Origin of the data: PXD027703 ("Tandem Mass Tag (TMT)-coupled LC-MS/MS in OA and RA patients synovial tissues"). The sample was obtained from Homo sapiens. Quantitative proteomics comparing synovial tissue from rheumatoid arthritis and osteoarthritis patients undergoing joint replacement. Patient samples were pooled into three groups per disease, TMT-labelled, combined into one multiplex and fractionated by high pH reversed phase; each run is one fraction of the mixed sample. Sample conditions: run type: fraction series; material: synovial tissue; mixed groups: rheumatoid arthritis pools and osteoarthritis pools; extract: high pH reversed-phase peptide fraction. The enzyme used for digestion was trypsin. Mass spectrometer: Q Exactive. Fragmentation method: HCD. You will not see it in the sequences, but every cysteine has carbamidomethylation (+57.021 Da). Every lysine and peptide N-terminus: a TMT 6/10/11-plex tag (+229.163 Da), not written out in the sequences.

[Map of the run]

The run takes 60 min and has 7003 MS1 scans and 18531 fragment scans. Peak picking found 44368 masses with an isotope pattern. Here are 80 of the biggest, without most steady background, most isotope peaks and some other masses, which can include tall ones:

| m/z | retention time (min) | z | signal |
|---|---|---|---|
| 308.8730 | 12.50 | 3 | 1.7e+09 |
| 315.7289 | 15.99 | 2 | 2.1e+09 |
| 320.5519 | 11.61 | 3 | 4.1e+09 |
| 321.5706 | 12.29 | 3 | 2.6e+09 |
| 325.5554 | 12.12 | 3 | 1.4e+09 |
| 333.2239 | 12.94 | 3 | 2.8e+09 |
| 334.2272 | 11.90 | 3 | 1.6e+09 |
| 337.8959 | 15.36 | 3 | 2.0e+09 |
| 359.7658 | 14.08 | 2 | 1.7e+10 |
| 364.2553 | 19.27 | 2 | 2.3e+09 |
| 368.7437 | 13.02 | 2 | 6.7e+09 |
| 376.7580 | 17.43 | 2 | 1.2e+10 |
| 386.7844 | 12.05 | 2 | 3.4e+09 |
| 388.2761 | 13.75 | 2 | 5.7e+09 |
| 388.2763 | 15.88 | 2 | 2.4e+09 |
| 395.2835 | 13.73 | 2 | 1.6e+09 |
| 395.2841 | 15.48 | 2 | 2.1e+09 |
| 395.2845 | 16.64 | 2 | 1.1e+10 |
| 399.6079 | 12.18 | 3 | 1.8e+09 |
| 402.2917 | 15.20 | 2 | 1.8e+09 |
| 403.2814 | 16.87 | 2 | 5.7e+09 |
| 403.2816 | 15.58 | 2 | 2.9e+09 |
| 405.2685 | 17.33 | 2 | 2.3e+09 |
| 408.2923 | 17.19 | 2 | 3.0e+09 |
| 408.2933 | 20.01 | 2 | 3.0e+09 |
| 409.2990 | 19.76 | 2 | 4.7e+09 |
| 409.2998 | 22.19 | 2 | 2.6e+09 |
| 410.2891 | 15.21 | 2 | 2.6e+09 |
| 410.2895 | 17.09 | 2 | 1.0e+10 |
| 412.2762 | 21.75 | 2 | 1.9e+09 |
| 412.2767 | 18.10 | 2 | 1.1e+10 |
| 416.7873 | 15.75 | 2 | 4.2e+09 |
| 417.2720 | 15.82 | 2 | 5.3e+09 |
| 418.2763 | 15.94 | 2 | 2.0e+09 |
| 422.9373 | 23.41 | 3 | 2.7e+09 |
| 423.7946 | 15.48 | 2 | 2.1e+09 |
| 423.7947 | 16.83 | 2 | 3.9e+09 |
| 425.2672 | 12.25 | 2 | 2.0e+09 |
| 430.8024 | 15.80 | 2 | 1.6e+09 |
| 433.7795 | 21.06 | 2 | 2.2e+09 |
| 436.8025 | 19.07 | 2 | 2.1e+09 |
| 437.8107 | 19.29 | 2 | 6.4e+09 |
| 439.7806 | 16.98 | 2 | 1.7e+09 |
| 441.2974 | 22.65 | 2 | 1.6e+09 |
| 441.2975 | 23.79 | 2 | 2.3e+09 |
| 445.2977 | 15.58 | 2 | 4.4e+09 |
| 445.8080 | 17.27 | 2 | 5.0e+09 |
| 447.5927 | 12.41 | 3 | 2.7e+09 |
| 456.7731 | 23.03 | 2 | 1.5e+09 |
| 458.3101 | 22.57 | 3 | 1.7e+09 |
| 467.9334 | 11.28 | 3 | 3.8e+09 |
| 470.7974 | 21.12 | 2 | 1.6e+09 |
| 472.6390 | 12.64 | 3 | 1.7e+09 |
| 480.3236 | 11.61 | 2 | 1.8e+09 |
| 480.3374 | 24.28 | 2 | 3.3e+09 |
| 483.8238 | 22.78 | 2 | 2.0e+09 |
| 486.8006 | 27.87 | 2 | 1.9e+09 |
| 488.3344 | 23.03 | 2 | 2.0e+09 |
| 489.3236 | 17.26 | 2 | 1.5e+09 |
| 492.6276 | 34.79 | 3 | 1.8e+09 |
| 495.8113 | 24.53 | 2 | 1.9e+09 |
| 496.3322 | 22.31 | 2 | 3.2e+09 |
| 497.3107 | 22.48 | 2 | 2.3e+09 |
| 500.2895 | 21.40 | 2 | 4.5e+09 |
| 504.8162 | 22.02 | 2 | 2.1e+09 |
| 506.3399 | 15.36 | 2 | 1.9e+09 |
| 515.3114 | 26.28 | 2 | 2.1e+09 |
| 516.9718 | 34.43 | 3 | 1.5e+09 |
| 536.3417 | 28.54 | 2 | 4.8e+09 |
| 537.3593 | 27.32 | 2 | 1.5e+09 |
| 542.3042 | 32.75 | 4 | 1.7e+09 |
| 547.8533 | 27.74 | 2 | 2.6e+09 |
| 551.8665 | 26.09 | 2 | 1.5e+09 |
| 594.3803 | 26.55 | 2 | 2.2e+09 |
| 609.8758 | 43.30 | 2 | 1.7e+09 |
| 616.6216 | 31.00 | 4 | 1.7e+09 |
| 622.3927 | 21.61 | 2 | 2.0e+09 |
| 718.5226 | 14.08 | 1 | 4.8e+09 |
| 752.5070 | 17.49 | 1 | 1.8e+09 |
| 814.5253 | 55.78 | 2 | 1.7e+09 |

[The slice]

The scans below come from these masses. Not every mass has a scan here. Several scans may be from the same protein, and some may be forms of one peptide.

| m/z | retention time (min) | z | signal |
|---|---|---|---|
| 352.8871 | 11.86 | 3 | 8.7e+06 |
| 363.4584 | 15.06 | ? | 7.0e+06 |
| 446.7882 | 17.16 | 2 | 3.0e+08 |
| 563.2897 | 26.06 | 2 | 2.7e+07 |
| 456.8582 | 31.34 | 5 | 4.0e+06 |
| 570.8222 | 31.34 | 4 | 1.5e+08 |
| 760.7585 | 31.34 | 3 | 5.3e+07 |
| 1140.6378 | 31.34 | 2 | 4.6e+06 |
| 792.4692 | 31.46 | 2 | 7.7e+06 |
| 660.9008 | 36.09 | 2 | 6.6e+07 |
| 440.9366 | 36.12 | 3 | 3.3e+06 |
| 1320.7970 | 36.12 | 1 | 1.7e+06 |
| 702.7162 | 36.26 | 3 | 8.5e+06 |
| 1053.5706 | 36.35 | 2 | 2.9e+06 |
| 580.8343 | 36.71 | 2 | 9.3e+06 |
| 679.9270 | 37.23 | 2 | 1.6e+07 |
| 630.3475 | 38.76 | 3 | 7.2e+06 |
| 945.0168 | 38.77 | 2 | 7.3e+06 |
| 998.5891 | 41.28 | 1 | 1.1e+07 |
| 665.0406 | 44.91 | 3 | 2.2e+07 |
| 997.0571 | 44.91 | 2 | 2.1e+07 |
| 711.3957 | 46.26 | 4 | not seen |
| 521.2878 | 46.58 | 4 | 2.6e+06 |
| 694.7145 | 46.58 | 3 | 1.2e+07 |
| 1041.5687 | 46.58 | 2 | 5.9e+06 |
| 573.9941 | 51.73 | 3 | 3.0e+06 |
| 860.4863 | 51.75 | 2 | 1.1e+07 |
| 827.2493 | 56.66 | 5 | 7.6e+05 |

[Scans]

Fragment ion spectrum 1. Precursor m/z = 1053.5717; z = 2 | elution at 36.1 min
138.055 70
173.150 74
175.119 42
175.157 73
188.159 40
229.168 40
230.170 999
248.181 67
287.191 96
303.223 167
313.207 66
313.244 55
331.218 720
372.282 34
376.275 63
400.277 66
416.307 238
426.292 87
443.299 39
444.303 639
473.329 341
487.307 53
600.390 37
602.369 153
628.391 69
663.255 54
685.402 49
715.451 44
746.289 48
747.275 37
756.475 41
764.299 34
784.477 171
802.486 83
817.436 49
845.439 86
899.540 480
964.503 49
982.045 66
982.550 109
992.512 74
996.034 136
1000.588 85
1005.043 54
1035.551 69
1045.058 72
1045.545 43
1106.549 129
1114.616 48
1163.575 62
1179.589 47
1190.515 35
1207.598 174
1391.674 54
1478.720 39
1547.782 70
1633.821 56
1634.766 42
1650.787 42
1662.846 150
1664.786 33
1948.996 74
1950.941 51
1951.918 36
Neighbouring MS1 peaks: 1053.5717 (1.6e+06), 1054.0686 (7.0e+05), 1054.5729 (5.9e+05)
Proposed peptide: TLPSGCFNTPSIEKP 0.99
Protein: Laminin subunit gamma-1 (LAMC1, P11047)
Peaks accounted for: 230.17 = tag ion | 331.22 = b1 | 444.30 = b2 | 899.54 = y6 | 473.33 = y2 | 416.31 = a2 | 1207.60 = b9 | 784.48 = y5-H2O | 303.22 = a1 | 602.37 = y3 | 1662.85 = y13 | 996.03 = b14^2 | 1106.55 = b8 | 426.29 = b2-H2O | 845.44 = b6 | 1000.59 = y7 | 802.49 = y5 | 992.51 = b7 | 1045.06 = parent-NH3^2 | 1547.78 = y12-H2O | 628.39 = b4 | 1633.82 = b13 | 663.26 = PSGCFN internal | 1391.67 = b11 | 487.31 = EK internal | 685.40 = b5 | 1114.62 = y8 | 715.45 = y4 | 600.39 = a4

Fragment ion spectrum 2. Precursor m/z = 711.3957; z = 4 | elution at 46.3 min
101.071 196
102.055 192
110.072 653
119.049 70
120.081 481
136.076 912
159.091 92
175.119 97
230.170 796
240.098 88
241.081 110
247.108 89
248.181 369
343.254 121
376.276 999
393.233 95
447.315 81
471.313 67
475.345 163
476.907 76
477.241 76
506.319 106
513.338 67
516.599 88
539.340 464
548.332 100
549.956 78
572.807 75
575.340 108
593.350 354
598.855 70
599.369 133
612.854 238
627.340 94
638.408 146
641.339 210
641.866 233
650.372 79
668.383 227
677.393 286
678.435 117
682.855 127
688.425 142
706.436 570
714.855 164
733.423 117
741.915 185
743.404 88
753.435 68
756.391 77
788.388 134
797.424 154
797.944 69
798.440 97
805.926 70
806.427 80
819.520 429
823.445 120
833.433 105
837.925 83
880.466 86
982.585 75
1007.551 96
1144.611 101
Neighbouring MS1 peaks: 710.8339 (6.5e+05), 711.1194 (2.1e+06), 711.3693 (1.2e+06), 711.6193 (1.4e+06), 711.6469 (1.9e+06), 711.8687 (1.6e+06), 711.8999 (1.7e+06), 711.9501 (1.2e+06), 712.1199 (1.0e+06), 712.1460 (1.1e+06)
Proposed peptide: YISLIYTNYEAGKDDYVK 0.99
Protein: Glutathione S-transferase P (GSTP1, P09211)
Peaks accounted for: 376.28 = y1 | 136.08 = immonium Y | 230.17 = tag ion | 706.44 = b4 | 819.52 = b5 | 593.35 = b3 | 677.39 = y8^2 | 668.38 = y8-H2O^2 | 102.06 = immonium E | 741.92 = y9^2 | 475.35 = y2 | 638.41 = y3 | 688.43 = b4-H2O | 823.45 = y10^2 | 678.44 = a4 | 575.34 = b3-H2O | 506.32 = b2 | 393.23 = b1 | 880.47 = y11^2 | 982.59 = b6 | 753.44 = y4

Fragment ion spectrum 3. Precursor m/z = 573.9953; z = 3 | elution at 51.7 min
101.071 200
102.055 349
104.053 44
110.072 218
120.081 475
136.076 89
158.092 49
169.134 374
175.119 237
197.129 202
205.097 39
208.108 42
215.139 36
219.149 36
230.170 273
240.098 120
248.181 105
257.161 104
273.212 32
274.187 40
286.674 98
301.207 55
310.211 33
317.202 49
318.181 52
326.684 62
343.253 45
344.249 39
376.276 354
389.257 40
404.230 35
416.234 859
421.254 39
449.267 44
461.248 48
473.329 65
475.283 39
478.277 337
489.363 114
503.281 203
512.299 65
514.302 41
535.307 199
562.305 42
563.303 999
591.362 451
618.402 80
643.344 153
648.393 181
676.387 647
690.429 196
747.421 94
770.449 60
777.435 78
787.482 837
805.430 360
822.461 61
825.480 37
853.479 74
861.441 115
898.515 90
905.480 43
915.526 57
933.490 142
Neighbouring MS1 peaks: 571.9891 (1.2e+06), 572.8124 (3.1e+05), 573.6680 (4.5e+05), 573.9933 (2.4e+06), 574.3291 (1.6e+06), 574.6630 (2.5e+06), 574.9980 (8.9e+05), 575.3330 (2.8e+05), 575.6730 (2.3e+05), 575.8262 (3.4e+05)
Proposed peptide: ADFLEQPVLGFVR 0.99
Protein: Band 3 anion transport protein (SLC4A1, P02730)
Peaks accounted for: 563.30 = b3 | 416.23 = b2 | 787.48 = y7 | 676.39 = b4 | 120.08 = immonium F | 591.36 = y5 | 169.13 = PV-CO internal | 805.43 = b5 | 102.06 = immonium E | 478.28 = y4 | 230.17 = tag ion | 175.12 = y1 | 197.13 = PV internal | 101.07 = immonium Q | 535.31 = a3 | 690.43 = y6 | 648.39 = a4 | 933.49 = b6 | 257.16 = y2-NH3 | 898.52 = y8-NH3 | 777.44 = a5 | 770.45 = y7-NH3 | 301.21 = b1 | 318.18 = LGF internal | 158.09 = y1-NH3 | 461.25 = y4-NH3 | 514.30 = PVLGF internal | 274.19 = y2 | 421.25 = y3 | 205.10 = GF internal | 404.23 = y3-NH3 | 310.21 = PVL internal | 273.21 = a1

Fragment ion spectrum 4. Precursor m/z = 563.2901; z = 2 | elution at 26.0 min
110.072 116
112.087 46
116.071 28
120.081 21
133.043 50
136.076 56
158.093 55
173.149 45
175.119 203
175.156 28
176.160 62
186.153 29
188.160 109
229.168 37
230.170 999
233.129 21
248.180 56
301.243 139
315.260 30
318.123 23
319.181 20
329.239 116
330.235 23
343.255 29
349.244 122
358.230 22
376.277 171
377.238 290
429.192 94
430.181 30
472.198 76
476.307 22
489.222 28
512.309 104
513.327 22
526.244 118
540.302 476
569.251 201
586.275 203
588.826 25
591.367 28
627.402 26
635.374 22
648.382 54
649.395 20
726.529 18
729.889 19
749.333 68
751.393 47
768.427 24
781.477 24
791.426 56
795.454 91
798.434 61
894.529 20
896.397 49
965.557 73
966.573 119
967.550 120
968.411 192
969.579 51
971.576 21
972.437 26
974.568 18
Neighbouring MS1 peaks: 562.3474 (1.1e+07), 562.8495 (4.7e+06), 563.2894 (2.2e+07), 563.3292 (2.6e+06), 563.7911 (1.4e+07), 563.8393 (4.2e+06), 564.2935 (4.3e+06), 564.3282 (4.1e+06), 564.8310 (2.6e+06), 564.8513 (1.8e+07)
Proposed peptide: FYPPGCR 0.99
Protein: Thiol S-methyltransferase TMT1A (TMT1A, Q9H8H3) (or a close relative)
Peaks accounted for: 230.17 = tag ion | 540.30 = b2 | 377.24 = b1 | 175.12 = y1 | 586.28 = y5 | 569.25 = y5-NH3 | 349.24 = a1 | 512.31 = a2 | 472.20 = y4-NH3 | 749.33 = y6 | 791.43 = b5 | 136.08 = immonium Y | 158.09 = y1-NH3 | 133.04 = immonium C(cam) | 112.09 = immonium R-NH3 | 489.22 = y4 | 318.12 = y2-NH3 | 120.08 = immonium F

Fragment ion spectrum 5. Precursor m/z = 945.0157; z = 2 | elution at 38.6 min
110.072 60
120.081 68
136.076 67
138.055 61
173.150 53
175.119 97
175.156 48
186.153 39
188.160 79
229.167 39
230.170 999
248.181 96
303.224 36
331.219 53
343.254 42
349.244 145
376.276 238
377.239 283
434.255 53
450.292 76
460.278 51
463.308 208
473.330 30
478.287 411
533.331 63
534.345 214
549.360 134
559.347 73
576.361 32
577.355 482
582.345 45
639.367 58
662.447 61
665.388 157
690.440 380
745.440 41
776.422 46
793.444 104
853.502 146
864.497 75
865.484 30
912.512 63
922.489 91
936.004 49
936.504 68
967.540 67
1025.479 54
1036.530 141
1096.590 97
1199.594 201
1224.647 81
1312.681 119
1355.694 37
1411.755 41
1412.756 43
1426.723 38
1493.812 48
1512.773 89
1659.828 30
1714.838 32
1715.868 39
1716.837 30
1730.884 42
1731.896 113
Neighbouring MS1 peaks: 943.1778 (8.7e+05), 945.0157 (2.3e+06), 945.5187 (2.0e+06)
Proposed peptide: FTVIYNEQMASK 0.99
Protein: Thiol S-methyltransferase TMT1A (TMT1A, Q9H8H3)
Peaks accounted for: 230.17 = tag ion | 577.36 = b3 | 478.29 = b2 | 690.44 = b4 | 377.24 = b1 | 376.28 = y1 | 534.35 = y3 | 463.31 = y2 | 1199.59 = y8 | 665.39 = y4 | 853.50 = b5 | 349.24 = a1 | 1036.53 = y7 | 549.36 = a3 | 1312.68 = y9 | 793.44 = y5 | 1096.59 = b7 | 922.49 = y6 | 1224.65 = b8 | 450.29 = a2 | 559.35 = b3-H2O | 120.08 = immonium F | 936.50 = parent-NH3^2 | 136.08 = immonium Y | 967.54 = b6 | 662.45 = a4 | 460.28 = b2-H2O | 936.00 = parent-H2O^2 | 776.42 = y5-NH3 | 1412.76 = y10 isotope | 1411.76 = y10 | 1426.72 = b10 | 1355.69 = b9

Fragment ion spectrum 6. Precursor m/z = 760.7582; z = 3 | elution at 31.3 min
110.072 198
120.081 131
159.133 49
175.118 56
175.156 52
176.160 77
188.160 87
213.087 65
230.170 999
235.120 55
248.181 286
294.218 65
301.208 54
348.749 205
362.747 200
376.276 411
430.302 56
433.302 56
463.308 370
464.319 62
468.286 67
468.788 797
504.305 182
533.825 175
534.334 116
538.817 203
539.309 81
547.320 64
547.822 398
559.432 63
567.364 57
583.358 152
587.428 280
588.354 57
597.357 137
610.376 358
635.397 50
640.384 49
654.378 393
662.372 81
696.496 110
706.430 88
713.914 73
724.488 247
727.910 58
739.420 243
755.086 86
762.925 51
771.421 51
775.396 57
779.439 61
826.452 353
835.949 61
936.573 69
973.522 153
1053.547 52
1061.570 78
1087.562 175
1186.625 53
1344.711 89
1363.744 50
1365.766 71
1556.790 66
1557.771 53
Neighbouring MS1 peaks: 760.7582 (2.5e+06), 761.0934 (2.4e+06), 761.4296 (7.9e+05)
Proposed peptide: KHPDASVNFSEFSK 0.99
Protein: High mobility group protein B1 (HMGB1, P09429)
Peaks accounted for: 230.17 = tag ion | 468.79 = b4^2 | 376.28 = y1 | 547.82 = b6^2 | 654.38 = b8^2 | 463.31 = y2 | 610.38 = y3 | 826.45 = y5 | 587.43 = b1 | 724.49 = b2 | 739.42 = y4 | 538.82 = b6-H2O^2 | 362.75 = b2^2 | 110.07 = immonium H | 504.31 = b5^2 | 1087.56 = y7 | 973.52 = y6 | 597.36 = b7^2 | 120.08 = immonium F | 696.50 = a2 | 1344.71 = y10 | 755.09 = parent-NH3^3 | 539.31 = b6-NH3^2 | 936.57 = b4 | 1556.79 = y12 | 294.22 = b1^2 | 213.09 = PD internal | 559.43 = a1 | 835.95 = b11^2 | 727.91 = b9^2 | 588.35 = b7-H2O^2 | 235.12 = HP internal | 1186.63 = y8 | 771.42 = b10^2

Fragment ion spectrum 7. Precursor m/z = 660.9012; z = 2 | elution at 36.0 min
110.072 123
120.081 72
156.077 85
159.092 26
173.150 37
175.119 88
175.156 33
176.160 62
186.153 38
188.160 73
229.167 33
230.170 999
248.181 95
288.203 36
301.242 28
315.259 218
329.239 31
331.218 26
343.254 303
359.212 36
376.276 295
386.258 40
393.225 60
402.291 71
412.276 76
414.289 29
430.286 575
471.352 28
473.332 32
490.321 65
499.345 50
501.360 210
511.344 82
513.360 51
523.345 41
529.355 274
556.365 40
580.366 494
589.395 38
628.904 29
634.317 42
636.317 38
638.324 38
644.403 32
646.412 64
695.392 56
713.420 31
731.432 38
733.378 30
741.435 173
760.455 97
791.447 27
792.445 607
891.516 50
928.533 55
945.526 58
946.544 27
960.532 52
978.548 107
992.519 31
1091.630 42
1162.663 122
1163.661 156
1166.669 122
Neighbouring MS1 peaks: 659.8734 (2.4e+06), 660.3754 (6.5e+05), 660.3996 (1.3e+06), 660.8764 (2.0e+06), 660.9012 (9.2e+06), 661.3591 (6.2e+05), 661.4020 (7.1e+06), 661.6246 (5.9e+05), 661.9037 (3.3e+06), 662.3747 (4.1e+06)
Proposed peptide: LSVPDGFK 0.99
Protein: Band 3 anion transport protein (SLC4A1, P02730)
Peaks accounted for: 230.17 = tag ion | 792.45 = y5 | 430.29 = b2 | 580.37 = y3 | 343.25 = b1 | 376.28 = y1 | 529.36 = b3 | 315.26 = a1 | 501.36 = a3 | 741.44 = b5 | 978.55 = y7 | 511.34 = b3-H2O | 412.28 = b2-H2O | 120.08 = immonium F | 402.29 = a2 | 945.53 = b7 | 695.39 = y4 | 960.53 = y7-H2O | 891.52 = y6 | 523.35 = y2

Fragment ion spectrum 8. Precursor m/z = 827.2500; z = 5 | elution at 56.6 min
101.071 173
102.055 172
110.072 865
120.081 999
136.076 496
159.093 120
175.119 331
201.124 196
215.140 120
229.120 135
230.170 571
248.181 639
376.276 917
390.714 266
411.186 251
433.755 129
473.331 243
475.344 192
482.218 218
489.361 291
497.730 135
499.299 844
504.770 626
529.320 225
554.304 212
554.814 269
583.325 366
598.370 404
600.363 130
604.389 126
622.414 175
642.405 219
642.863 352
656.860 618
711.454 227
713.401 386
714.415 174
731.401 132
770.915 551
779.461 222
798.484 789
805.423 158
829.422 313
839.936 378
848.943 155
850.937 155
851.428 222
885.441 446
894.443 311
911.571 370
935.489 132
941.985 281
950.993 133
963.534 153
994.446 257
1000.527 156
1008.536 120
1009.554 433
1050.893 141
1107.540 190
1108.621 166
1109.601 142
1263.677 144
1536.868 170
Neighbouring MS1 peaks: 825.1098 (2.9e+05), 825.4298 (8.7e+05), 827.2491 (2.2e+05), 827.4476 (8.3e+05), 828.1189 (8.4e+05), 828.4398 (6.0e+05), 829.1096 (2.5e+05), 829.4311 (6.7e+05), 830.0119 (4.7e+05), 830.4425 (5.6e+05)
Proposed peptide: GELLHSLEGFLDCSLVLPPTDAPSEQALLSLVPVQR with an M+2 precursor 0.99
Protein: Band 3 anion transport protein (SLC4A1, P02730)
Peaks accounted for: 120.08 = immonium F | 110.07 = immonium H | 499.30 = y4 | 798.48 = y7 | 656.86 = b10^2 | 230.17 = tag ion | 770.92 = b12^2 | 885.44 = b14-H2O^2 | 1009.55 = y19^2 | 598.37 = y5 | 713.40 = b11^2 | 911.57 = y8 | 583.33 = b9^2 | 175.12 = y1 | 894.44 = b14^2 | 941.99 = b15-H2O^2 | 554.81 = b8^2 | 411.19 = PPTD internal | 711.45 = y6 | 529.32 = b3 | 779.46 = b5 | 642.41 = b4 | 201.12 = SL internal | 101.07 = immonium Q | 102.06 = immonium E | 1536.87 = y14 | 1108.62 = b8 | 1000.53 = b16^2 | 850.94 = b13^2 | 229.12 = LD internal | 950.99 = b15^2 | 433.76 = b6^2

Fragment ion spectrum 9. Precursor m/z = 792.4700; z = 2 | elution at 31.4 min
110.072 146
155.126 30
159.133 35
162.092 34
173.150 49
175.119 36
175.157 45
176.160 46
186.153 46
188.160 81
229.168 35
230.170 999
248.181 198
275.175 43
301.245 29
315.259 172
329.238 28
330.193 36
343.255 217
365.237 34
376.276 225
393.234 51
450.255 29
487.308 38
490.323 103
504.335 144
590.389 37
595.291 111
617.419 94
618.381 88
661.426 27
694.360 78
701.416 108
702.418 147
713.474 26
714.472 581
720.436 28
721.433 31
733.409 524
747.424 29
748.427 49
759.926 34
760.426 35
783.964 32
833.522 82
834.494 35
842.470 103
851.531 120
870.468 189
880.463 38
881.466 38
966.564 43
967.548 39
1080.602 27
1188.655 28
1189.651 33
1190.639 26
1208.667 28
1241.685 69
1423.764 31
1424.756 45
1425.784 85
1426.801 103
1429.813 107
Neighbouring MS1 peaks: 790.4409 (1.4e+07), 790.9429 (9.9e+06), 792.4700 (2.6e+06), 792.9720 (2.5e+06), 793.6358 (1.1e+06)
Proposed peptide: IFQDHPLQK 0.99
Protein: Band 3 anion transport protein (SLC4A1, P02730)
Peaks accounted for: 230.17 = tag ion | 714.47 = y4 | 733.41 = b4 | 376.28 = y1 | 343.26 = b1 | 870.47 = b5 | 315.26 = a1 | 110.07 = immonium H | 504.34 = y2 | 851.53 = y5 | 842.47 = a5 | 490.32 = b2 | 617.42 = y3 | 618.38 = b3 | 1241.69 = y8 | 966.56 = y6 | 487.31 = y2-NH3 | 590.39 = a3 | 783.96 = parent-NH3^2 | 1208.67 = b8 | 1080.60 = b7

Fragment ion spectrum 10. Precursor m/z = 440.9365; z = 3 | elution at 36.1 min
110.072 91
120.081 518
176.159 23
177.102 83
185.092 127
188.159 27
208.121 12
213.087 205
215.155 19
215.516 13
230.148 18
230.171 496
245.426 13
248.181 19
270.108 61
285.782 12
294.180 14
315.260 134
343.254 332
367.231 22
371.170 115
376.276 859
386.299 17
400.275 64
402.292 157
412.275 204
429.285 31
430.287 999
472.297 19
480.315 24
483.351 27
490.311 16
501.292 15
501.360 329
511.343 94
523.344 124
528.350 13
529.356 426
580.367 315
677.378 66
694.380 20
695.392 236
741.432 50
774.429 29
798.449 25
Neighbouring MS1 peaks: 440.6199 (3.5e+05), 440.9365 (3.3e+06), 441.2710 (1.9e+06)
The same neutral mass as scan 7, in a different charge state and at about the same time. The peaks in common include scan 7's b1, b2, b3, b5, y1, y2, y3 and y4.
Proposed peptide: LSVPDGFK 0.99
Protein: Band 3 anion transport protein (SLC4A1, P02730)
Peaks accounted for: 430.29 = b2 | 376.28 = y1 | 120.08 = immonium F | 230.17 = tag ion | 529.36 = b3 | 343.25 = b1 | 501.36 = a3 | 580.37 = y3 | 695.39 = y4 | 213.09 = PD internal | 412.28 = b2-H2O | 402.29 = a2 | 315.26 = a1 | 185.09 = PD-CO internal | 523.34 = y2 | 511.34 = b3-H2O | 677.38 = y4-H2O | 270.11 = PDG internal | 741.43 = b5 | 774.43 = y5-H2O | 798.45 = b6

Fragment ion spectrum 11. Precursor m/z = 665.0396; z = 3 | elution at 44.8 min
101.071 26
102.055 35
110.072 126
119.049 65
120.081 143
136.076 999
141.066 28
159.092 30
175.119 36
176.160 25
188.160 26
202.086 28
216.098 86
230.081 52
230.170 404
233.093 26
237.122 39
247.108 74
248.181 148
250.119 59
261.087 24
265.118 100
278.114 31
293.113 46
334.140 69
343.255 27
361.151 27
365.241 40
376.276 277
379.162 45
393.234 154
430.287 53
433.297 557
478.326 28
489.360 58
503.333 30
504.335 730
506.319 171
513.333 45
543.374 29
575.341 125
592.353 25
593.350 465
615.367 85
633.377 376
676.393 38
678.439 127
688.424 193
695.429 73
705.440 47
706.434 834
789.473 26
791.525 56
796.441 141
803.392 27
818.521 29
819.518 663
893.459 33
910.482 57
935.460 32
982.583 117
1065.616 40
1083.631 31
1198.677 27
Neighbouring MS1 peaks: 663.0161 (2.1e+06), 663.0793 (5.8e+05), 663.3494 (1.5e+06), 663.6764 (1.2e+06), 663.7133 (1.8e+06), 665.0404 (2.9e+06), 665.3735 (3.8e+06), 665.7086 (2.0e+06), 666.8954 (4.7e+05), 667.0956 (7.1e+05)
Against scan 2, this peptide measures about 849.46 Da lighter. Recurring here: that scan's b1, b2, b3, b4, b5, b6 and y1.
Proposed peptide: YISLIYTNYEAGK 0.99
Protein: Glutathione S-transferase P (GSTP1, P09211)
Peaks accounted for: 136.08 = immonium Y | 706.43 = b4 | 504.34 = y3 | 819.52 = b5 | 433.30 = y2 | 593.35 = b3 | 230.17 = tag ion | 633.38 = y4 | 376.28 = y1 | 688.42 = b4-H2O | 506.32 = b2 | 393.23 = b1 | 796.44 = y5 | 678.44 = a4 | 575.34 = b3-H2O | 982.58 = b6 | 265.12 = YT internal | 216.10 = TN internal | 615.37 = y4-H2O | 247.11 = YT-H2O internal | 250.12 = NY-CO internal | 910.48 = y6 | 791.53 = a5 | 293.11 = YE internal | 379.16 = YTN internal | 365.24 = a1 | 1065.62 = b7-H2O | 237.12 = YT-CO internal | 102.06 = immonium E | 893.46 = y6-NH3 | 1083.63 = b7 | 278.11 = NY internal | 478.33 = a2 | 361.15 = YTN-H2O internal

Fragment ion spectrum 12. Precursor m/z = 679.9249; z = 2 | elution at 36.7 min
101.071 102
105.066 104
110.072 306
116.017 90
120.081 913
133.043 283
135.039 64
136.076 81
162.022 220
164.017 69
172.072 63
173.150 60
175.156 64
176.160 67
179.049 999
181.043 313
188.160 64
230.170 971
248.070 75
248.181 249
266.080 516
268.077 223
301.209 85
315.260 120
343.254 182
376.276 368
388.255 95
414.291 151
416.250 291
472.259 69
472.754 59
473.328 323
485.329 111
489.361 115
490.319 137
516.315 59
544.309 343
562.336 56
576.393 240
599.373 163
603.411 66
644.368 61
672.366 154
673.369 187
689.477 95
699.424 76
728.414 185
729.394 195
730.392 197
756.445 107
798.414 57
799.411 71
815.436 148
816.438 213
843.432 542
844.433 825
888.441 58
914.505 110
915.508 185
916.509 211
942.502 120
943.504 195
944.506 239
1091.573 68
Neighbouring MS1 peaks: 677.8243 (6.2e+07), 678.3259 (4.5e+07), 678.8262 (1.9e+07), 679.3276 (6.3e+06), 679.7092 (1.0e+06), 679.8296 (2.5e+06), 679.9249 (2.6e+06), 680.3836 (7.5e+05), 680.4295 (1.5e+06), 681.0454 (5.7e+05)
Proposed peptide: IFLGPEPK 0.80
Protein: Lysosomal alpha-glucosidase (GAA, P10253), if the peptide is right
Peaks accounted for: 230.17 = tag ion | 120.08 = immonium F | 376.28 = y1 | 473.33 = y2 | 343.25 = b1 | 490.32 = b2 | 315.26 = a1 | 756.45 = y5 | 699.42 = y4 | 603.41 = b3

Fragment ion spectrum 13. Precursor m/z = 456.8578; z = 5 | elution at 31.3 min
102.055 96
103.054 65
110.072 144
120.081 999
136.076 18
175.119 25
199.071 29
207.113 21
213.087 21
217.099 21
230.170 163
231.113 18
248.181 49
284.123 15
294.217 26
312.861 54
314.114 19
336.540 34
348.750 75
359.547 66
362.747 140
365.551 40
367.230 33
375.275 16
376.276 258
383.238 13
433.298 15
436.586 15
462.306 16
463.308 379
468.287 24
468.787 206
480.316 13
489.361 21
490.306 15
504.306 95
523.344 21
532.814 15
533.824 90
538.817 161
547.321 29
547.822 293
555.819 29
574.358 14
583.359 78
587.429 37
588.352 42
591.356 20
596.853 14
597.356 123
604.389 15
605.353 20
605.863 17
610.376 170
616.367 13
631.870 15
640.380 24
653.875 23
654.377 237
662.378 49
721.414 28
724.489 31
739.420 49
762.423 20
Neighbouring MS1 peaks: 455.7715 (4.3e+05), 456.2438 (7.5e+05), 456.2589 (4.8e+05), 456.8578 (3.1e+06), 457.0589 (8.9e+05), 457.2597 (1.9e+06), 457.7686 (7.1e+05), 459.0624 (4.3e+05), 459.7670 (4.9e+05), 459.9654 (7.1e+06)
The same neutral mass as scan 6, at another charge and at about the same time. Shared peaks include that scan's b5^2, b6^2, b7^2, b8^2, y1, y2, y3 and y4.
Proposed peptide: KHPDASVNFSEFSK 0.95
Protein: High mobility group protein B1 (HMGB1, P09429)
Peaks accounted for: 120.08 = immonium F | 463.31 = y2 | 547.82 = b6^2 | 376.28 = y1 | 654.38 = b8^2 | 468.79 = b4^2 | 610.38 = y3 | 230.17 = tag ion | 538.82 = b6-H2O^2 | 110.07 = immonium H | 362.75 = b2^2 | 597.36 = b7^2 | 102.06 = immonium E | 504.31 = b5^2 | 312.86 = b4^3 | 739.42 = y4 | 588.35 = b7-H2O^2 | 365.55 = b6^3 | 587.43 = b1 | 336.54 = b5^3 | 724.49 = b2 | 721.41 = y4-H2O | 294.22 = b1^2 | 213.09 = PD internal | 762.42 = b10-H2O^2 | 436.59 = b8^3 | 284.12 = PDA internal

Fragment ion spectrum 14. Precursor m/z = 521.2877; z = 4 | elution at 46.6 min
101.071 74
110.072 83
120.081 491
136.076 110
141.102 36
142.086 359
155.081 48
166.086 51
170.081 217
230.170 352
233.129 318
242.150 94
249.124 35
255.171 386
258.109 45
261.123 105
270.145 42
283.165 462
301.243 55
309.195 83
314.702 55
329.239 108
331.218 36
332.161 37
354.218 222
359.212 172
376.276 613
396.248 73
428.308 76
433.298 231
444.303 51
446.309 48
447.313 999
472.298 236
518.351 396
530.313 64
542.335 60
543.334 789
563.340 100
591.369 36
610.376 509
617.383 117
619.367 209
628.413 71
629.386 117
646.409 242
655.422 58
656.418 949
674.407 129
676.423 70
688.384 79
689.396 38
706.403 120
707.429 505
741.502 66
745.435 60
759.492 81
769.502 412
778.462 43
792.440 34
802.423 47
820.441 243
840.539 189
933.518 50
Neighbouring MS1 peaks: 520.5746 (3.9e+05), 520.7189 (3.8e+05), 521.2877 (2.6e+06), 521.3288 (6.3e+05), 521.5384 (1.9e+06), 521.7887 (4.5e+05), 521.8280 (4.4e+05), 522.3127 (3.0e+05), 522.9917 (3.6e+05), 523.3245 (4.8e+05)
Proposed peptide: ELFSNLQEFAGPSGK 0.99
Protein: Thiol S-methyltransferase TMT1A (TMT1A, Q9H8H3)
Peaks accounted for: 376.28 = y1 | 120.08 = immonium F | 230.17 = tag ion | 820.44 = b5 | 472.30 = b2 | 433.30 = y2 | 619.37 = b3 | 359.21 = b1 | 674.41 = y5 | 706.40 = b4 | 617.38 = y4 | 309.20 = y4^2 | 688.38 = b4-H2O | 101.07 = immonium Q | 745.44 = y6 | 444.30 = a2 | 933.52 = b6 | 802.42 = b5-H2O | 591.37 = a3 | 331.22 = a1

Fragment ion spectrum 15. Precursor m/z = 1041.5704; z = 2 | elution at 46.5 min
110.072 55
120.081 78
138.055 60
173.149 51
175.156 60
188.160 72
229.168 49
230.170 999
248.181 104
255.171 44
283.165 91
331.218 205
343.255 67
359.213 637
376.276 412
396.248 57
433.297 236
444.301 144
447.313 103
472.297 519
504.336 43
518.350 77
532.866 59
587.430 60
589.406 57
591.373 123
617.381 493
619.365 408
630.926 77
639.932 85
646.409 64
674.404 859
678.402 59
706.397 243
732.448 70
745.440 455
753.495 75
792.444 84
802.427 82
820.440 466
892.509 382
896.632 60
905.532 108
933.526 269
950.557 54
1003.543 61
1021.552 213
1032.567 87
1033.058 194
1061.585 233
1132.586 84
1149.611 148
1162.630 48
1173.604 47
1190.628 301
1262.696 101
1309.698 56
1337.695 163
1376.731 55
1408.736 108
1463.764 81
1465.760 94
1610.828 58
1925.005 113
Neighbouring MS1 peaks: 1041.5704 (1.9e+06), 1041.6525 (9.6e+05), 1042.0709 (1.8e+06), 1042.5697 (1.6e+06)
Same neutral mass as scan 14, at another charge and at about the same time. The peaks in common include that scan's b4, b5, b6, y1, y2, y4, y5 and y6.
Proposed peptide: ELFSNLQEFAGPSGK 0.99
Protein: Thiol S-methyltransferase TMT1A (TMT1A, Q9H8H3)
Peaks accounted for: 230.17 = tag ion | 674.40 = y5 | 359.21 = b1 | 472.30 = b2 | 617.38 = y4 | 820.44 = b5 | 745.44 = y6 | 376.28 = y1 | 619.37 = b3 | 892.51 = y7 | 1190.63 = b8 | 933.53 = b6 | 706.40 = b4 | 433.30 = y2 | 1061.59 = b7 | 1021.55 = y8 | 331.22 = a1 | 1033.06 = parent-NH3^2 | 1337.70 = b9 | 1149.61 = y9 | 444.30 = a2 | 591.37 = a3 | 905.53 = a6 | 1408.74 = b10 | 1262.70 = y10 | 1465.76 = b11 | 1032.57 = parent-H2O^2 | 1132.59 = y9-NH3 | 792.44 = a5 | 802.43 = b5-H2O | 1463.76 = y12 | 120.08 = immonium F | 1003.54 = y8-H2O | 678.40 = a4 | 1610.83 = y13 | 1309.70 = a9 | 1376.73 = y11 | 1162.63 = a8 | 1173.60 = b8-NH3

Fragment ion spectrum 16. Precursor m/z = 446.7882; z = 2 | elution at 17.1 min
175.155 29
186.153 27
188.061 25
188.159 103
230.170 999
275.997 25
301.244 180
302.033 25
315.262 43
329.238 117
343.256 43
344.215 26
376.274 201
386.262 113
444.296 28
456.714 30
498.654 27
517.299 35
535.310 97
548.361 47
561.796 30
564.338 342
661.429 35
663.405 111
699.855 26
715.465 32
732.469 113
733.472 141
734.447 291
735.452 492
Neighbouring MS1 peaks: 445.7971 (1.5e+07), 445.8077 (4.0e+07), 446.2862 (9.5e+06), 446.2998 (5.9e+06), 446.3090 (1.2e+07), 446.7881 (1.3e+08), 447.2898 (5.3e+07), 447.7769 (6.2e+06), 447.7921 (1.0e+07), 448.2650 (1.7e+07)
Proposed peptide: unknown

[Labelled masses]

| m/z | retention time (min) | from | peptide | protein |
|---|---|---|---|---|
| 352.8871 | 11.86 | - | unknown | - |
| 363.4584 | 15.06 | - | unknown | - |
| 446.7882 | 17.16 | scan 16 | unknown | - |
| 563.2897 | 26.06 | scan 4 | FYPPGCR | TMT1A (or a close relative) |
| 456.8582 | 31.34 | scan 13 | KHPDASVNFSEFSK | HMGB1 |
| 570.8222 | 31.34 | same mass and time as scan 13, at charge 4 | KHPDASVNFSEFSK | HMGB1 |
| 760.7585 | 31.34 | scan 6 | KHPDASVNFSEFSK | HMGB1 |
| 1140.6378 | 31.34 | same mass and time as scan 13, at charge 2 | KHPDASVNFSEFSK | HMGB1 |
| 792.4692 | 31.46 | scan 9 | IFQDHPLQK | SLC4A1 |
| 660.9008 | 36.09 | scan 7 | LSVPDGFK | SLC4A1 |
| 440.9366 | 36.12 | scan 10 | LSVPDGFK | SLC4A1 |
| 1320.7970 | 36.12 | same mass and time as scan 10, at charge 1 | LSVPDGFK | SLC4A1 |
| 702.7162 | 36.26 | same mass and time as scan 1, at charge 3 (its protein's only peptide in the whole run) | TLPSGCFNTPSIEKP | LAMC1 (rests on one peptide) |
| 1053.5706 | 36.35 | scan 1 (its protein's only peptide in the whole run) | TLPSGCFNTPSIEKP | LAMC1 (rests on one peptide) |
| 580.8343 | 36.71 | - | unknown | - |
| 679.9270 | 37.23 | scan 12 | IFLGPEPK (uncertain) | GAA, if the peptide is right |
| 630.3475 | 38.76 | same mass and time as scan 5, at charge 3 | FTVIYNEQMASK | TMT1A |
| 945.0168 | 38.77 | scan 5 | FTVIYNEQMASK | TMT1A |
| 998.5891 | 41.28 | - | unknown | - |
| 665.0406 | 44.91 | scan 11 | YISLIYTNYEAGK | GSTP1 |
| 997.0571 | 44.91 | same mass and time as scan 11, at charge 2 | YISLIYTNYEAGK | GSTP1 |
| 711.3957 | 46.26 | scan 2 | YISLIYTNYEAGKDDYVK | GSTP1 |
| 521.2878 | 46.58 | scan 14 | ELFSNLQEFAGPSGK | TMT1A |
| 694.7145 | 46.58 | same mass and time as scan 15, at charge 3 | ELFSNLQEFAGPSGK | TMT1A |
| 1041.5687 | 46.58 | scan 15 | ELFSNLQEFAGPSGK | TMT1A |
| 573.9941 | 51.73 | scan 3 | ADFLEQPVLGFVR | SLC4A1 |
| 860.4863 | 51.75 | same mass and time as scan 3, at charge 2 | ADFLEQPVLGFVR | SLC4A1 |
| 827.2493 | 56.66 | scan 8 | GELLHSLEGFLDCSLVLPPTDAPSEQALLSLVPVQR with an M+2 precursor | SLC4A1 |

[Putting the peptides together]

- Scans 2 and 11: 2 peptides of Glutathione S-transferase P (GSTP1, P09211). These scans cover residues 104-121 of its 210 residues.
- Scans 3, 7, 8, 9 and 10: 4 peptides of Band 3 anion transport protein (SLC4A1, P02730). These scans cover residues 234-246, 305-340, 543-551 and 632-639 of its 911 residues.
- Scans 4, 5, 14 and 15: 3 peptides of Thiol S-methyltransferase TMT1A (TMT1A, Q9H8H3). These scans cover residues 43-54, 57-71 and 87-93 of its 244 residues. 1 of the peptides could also come from a close relative.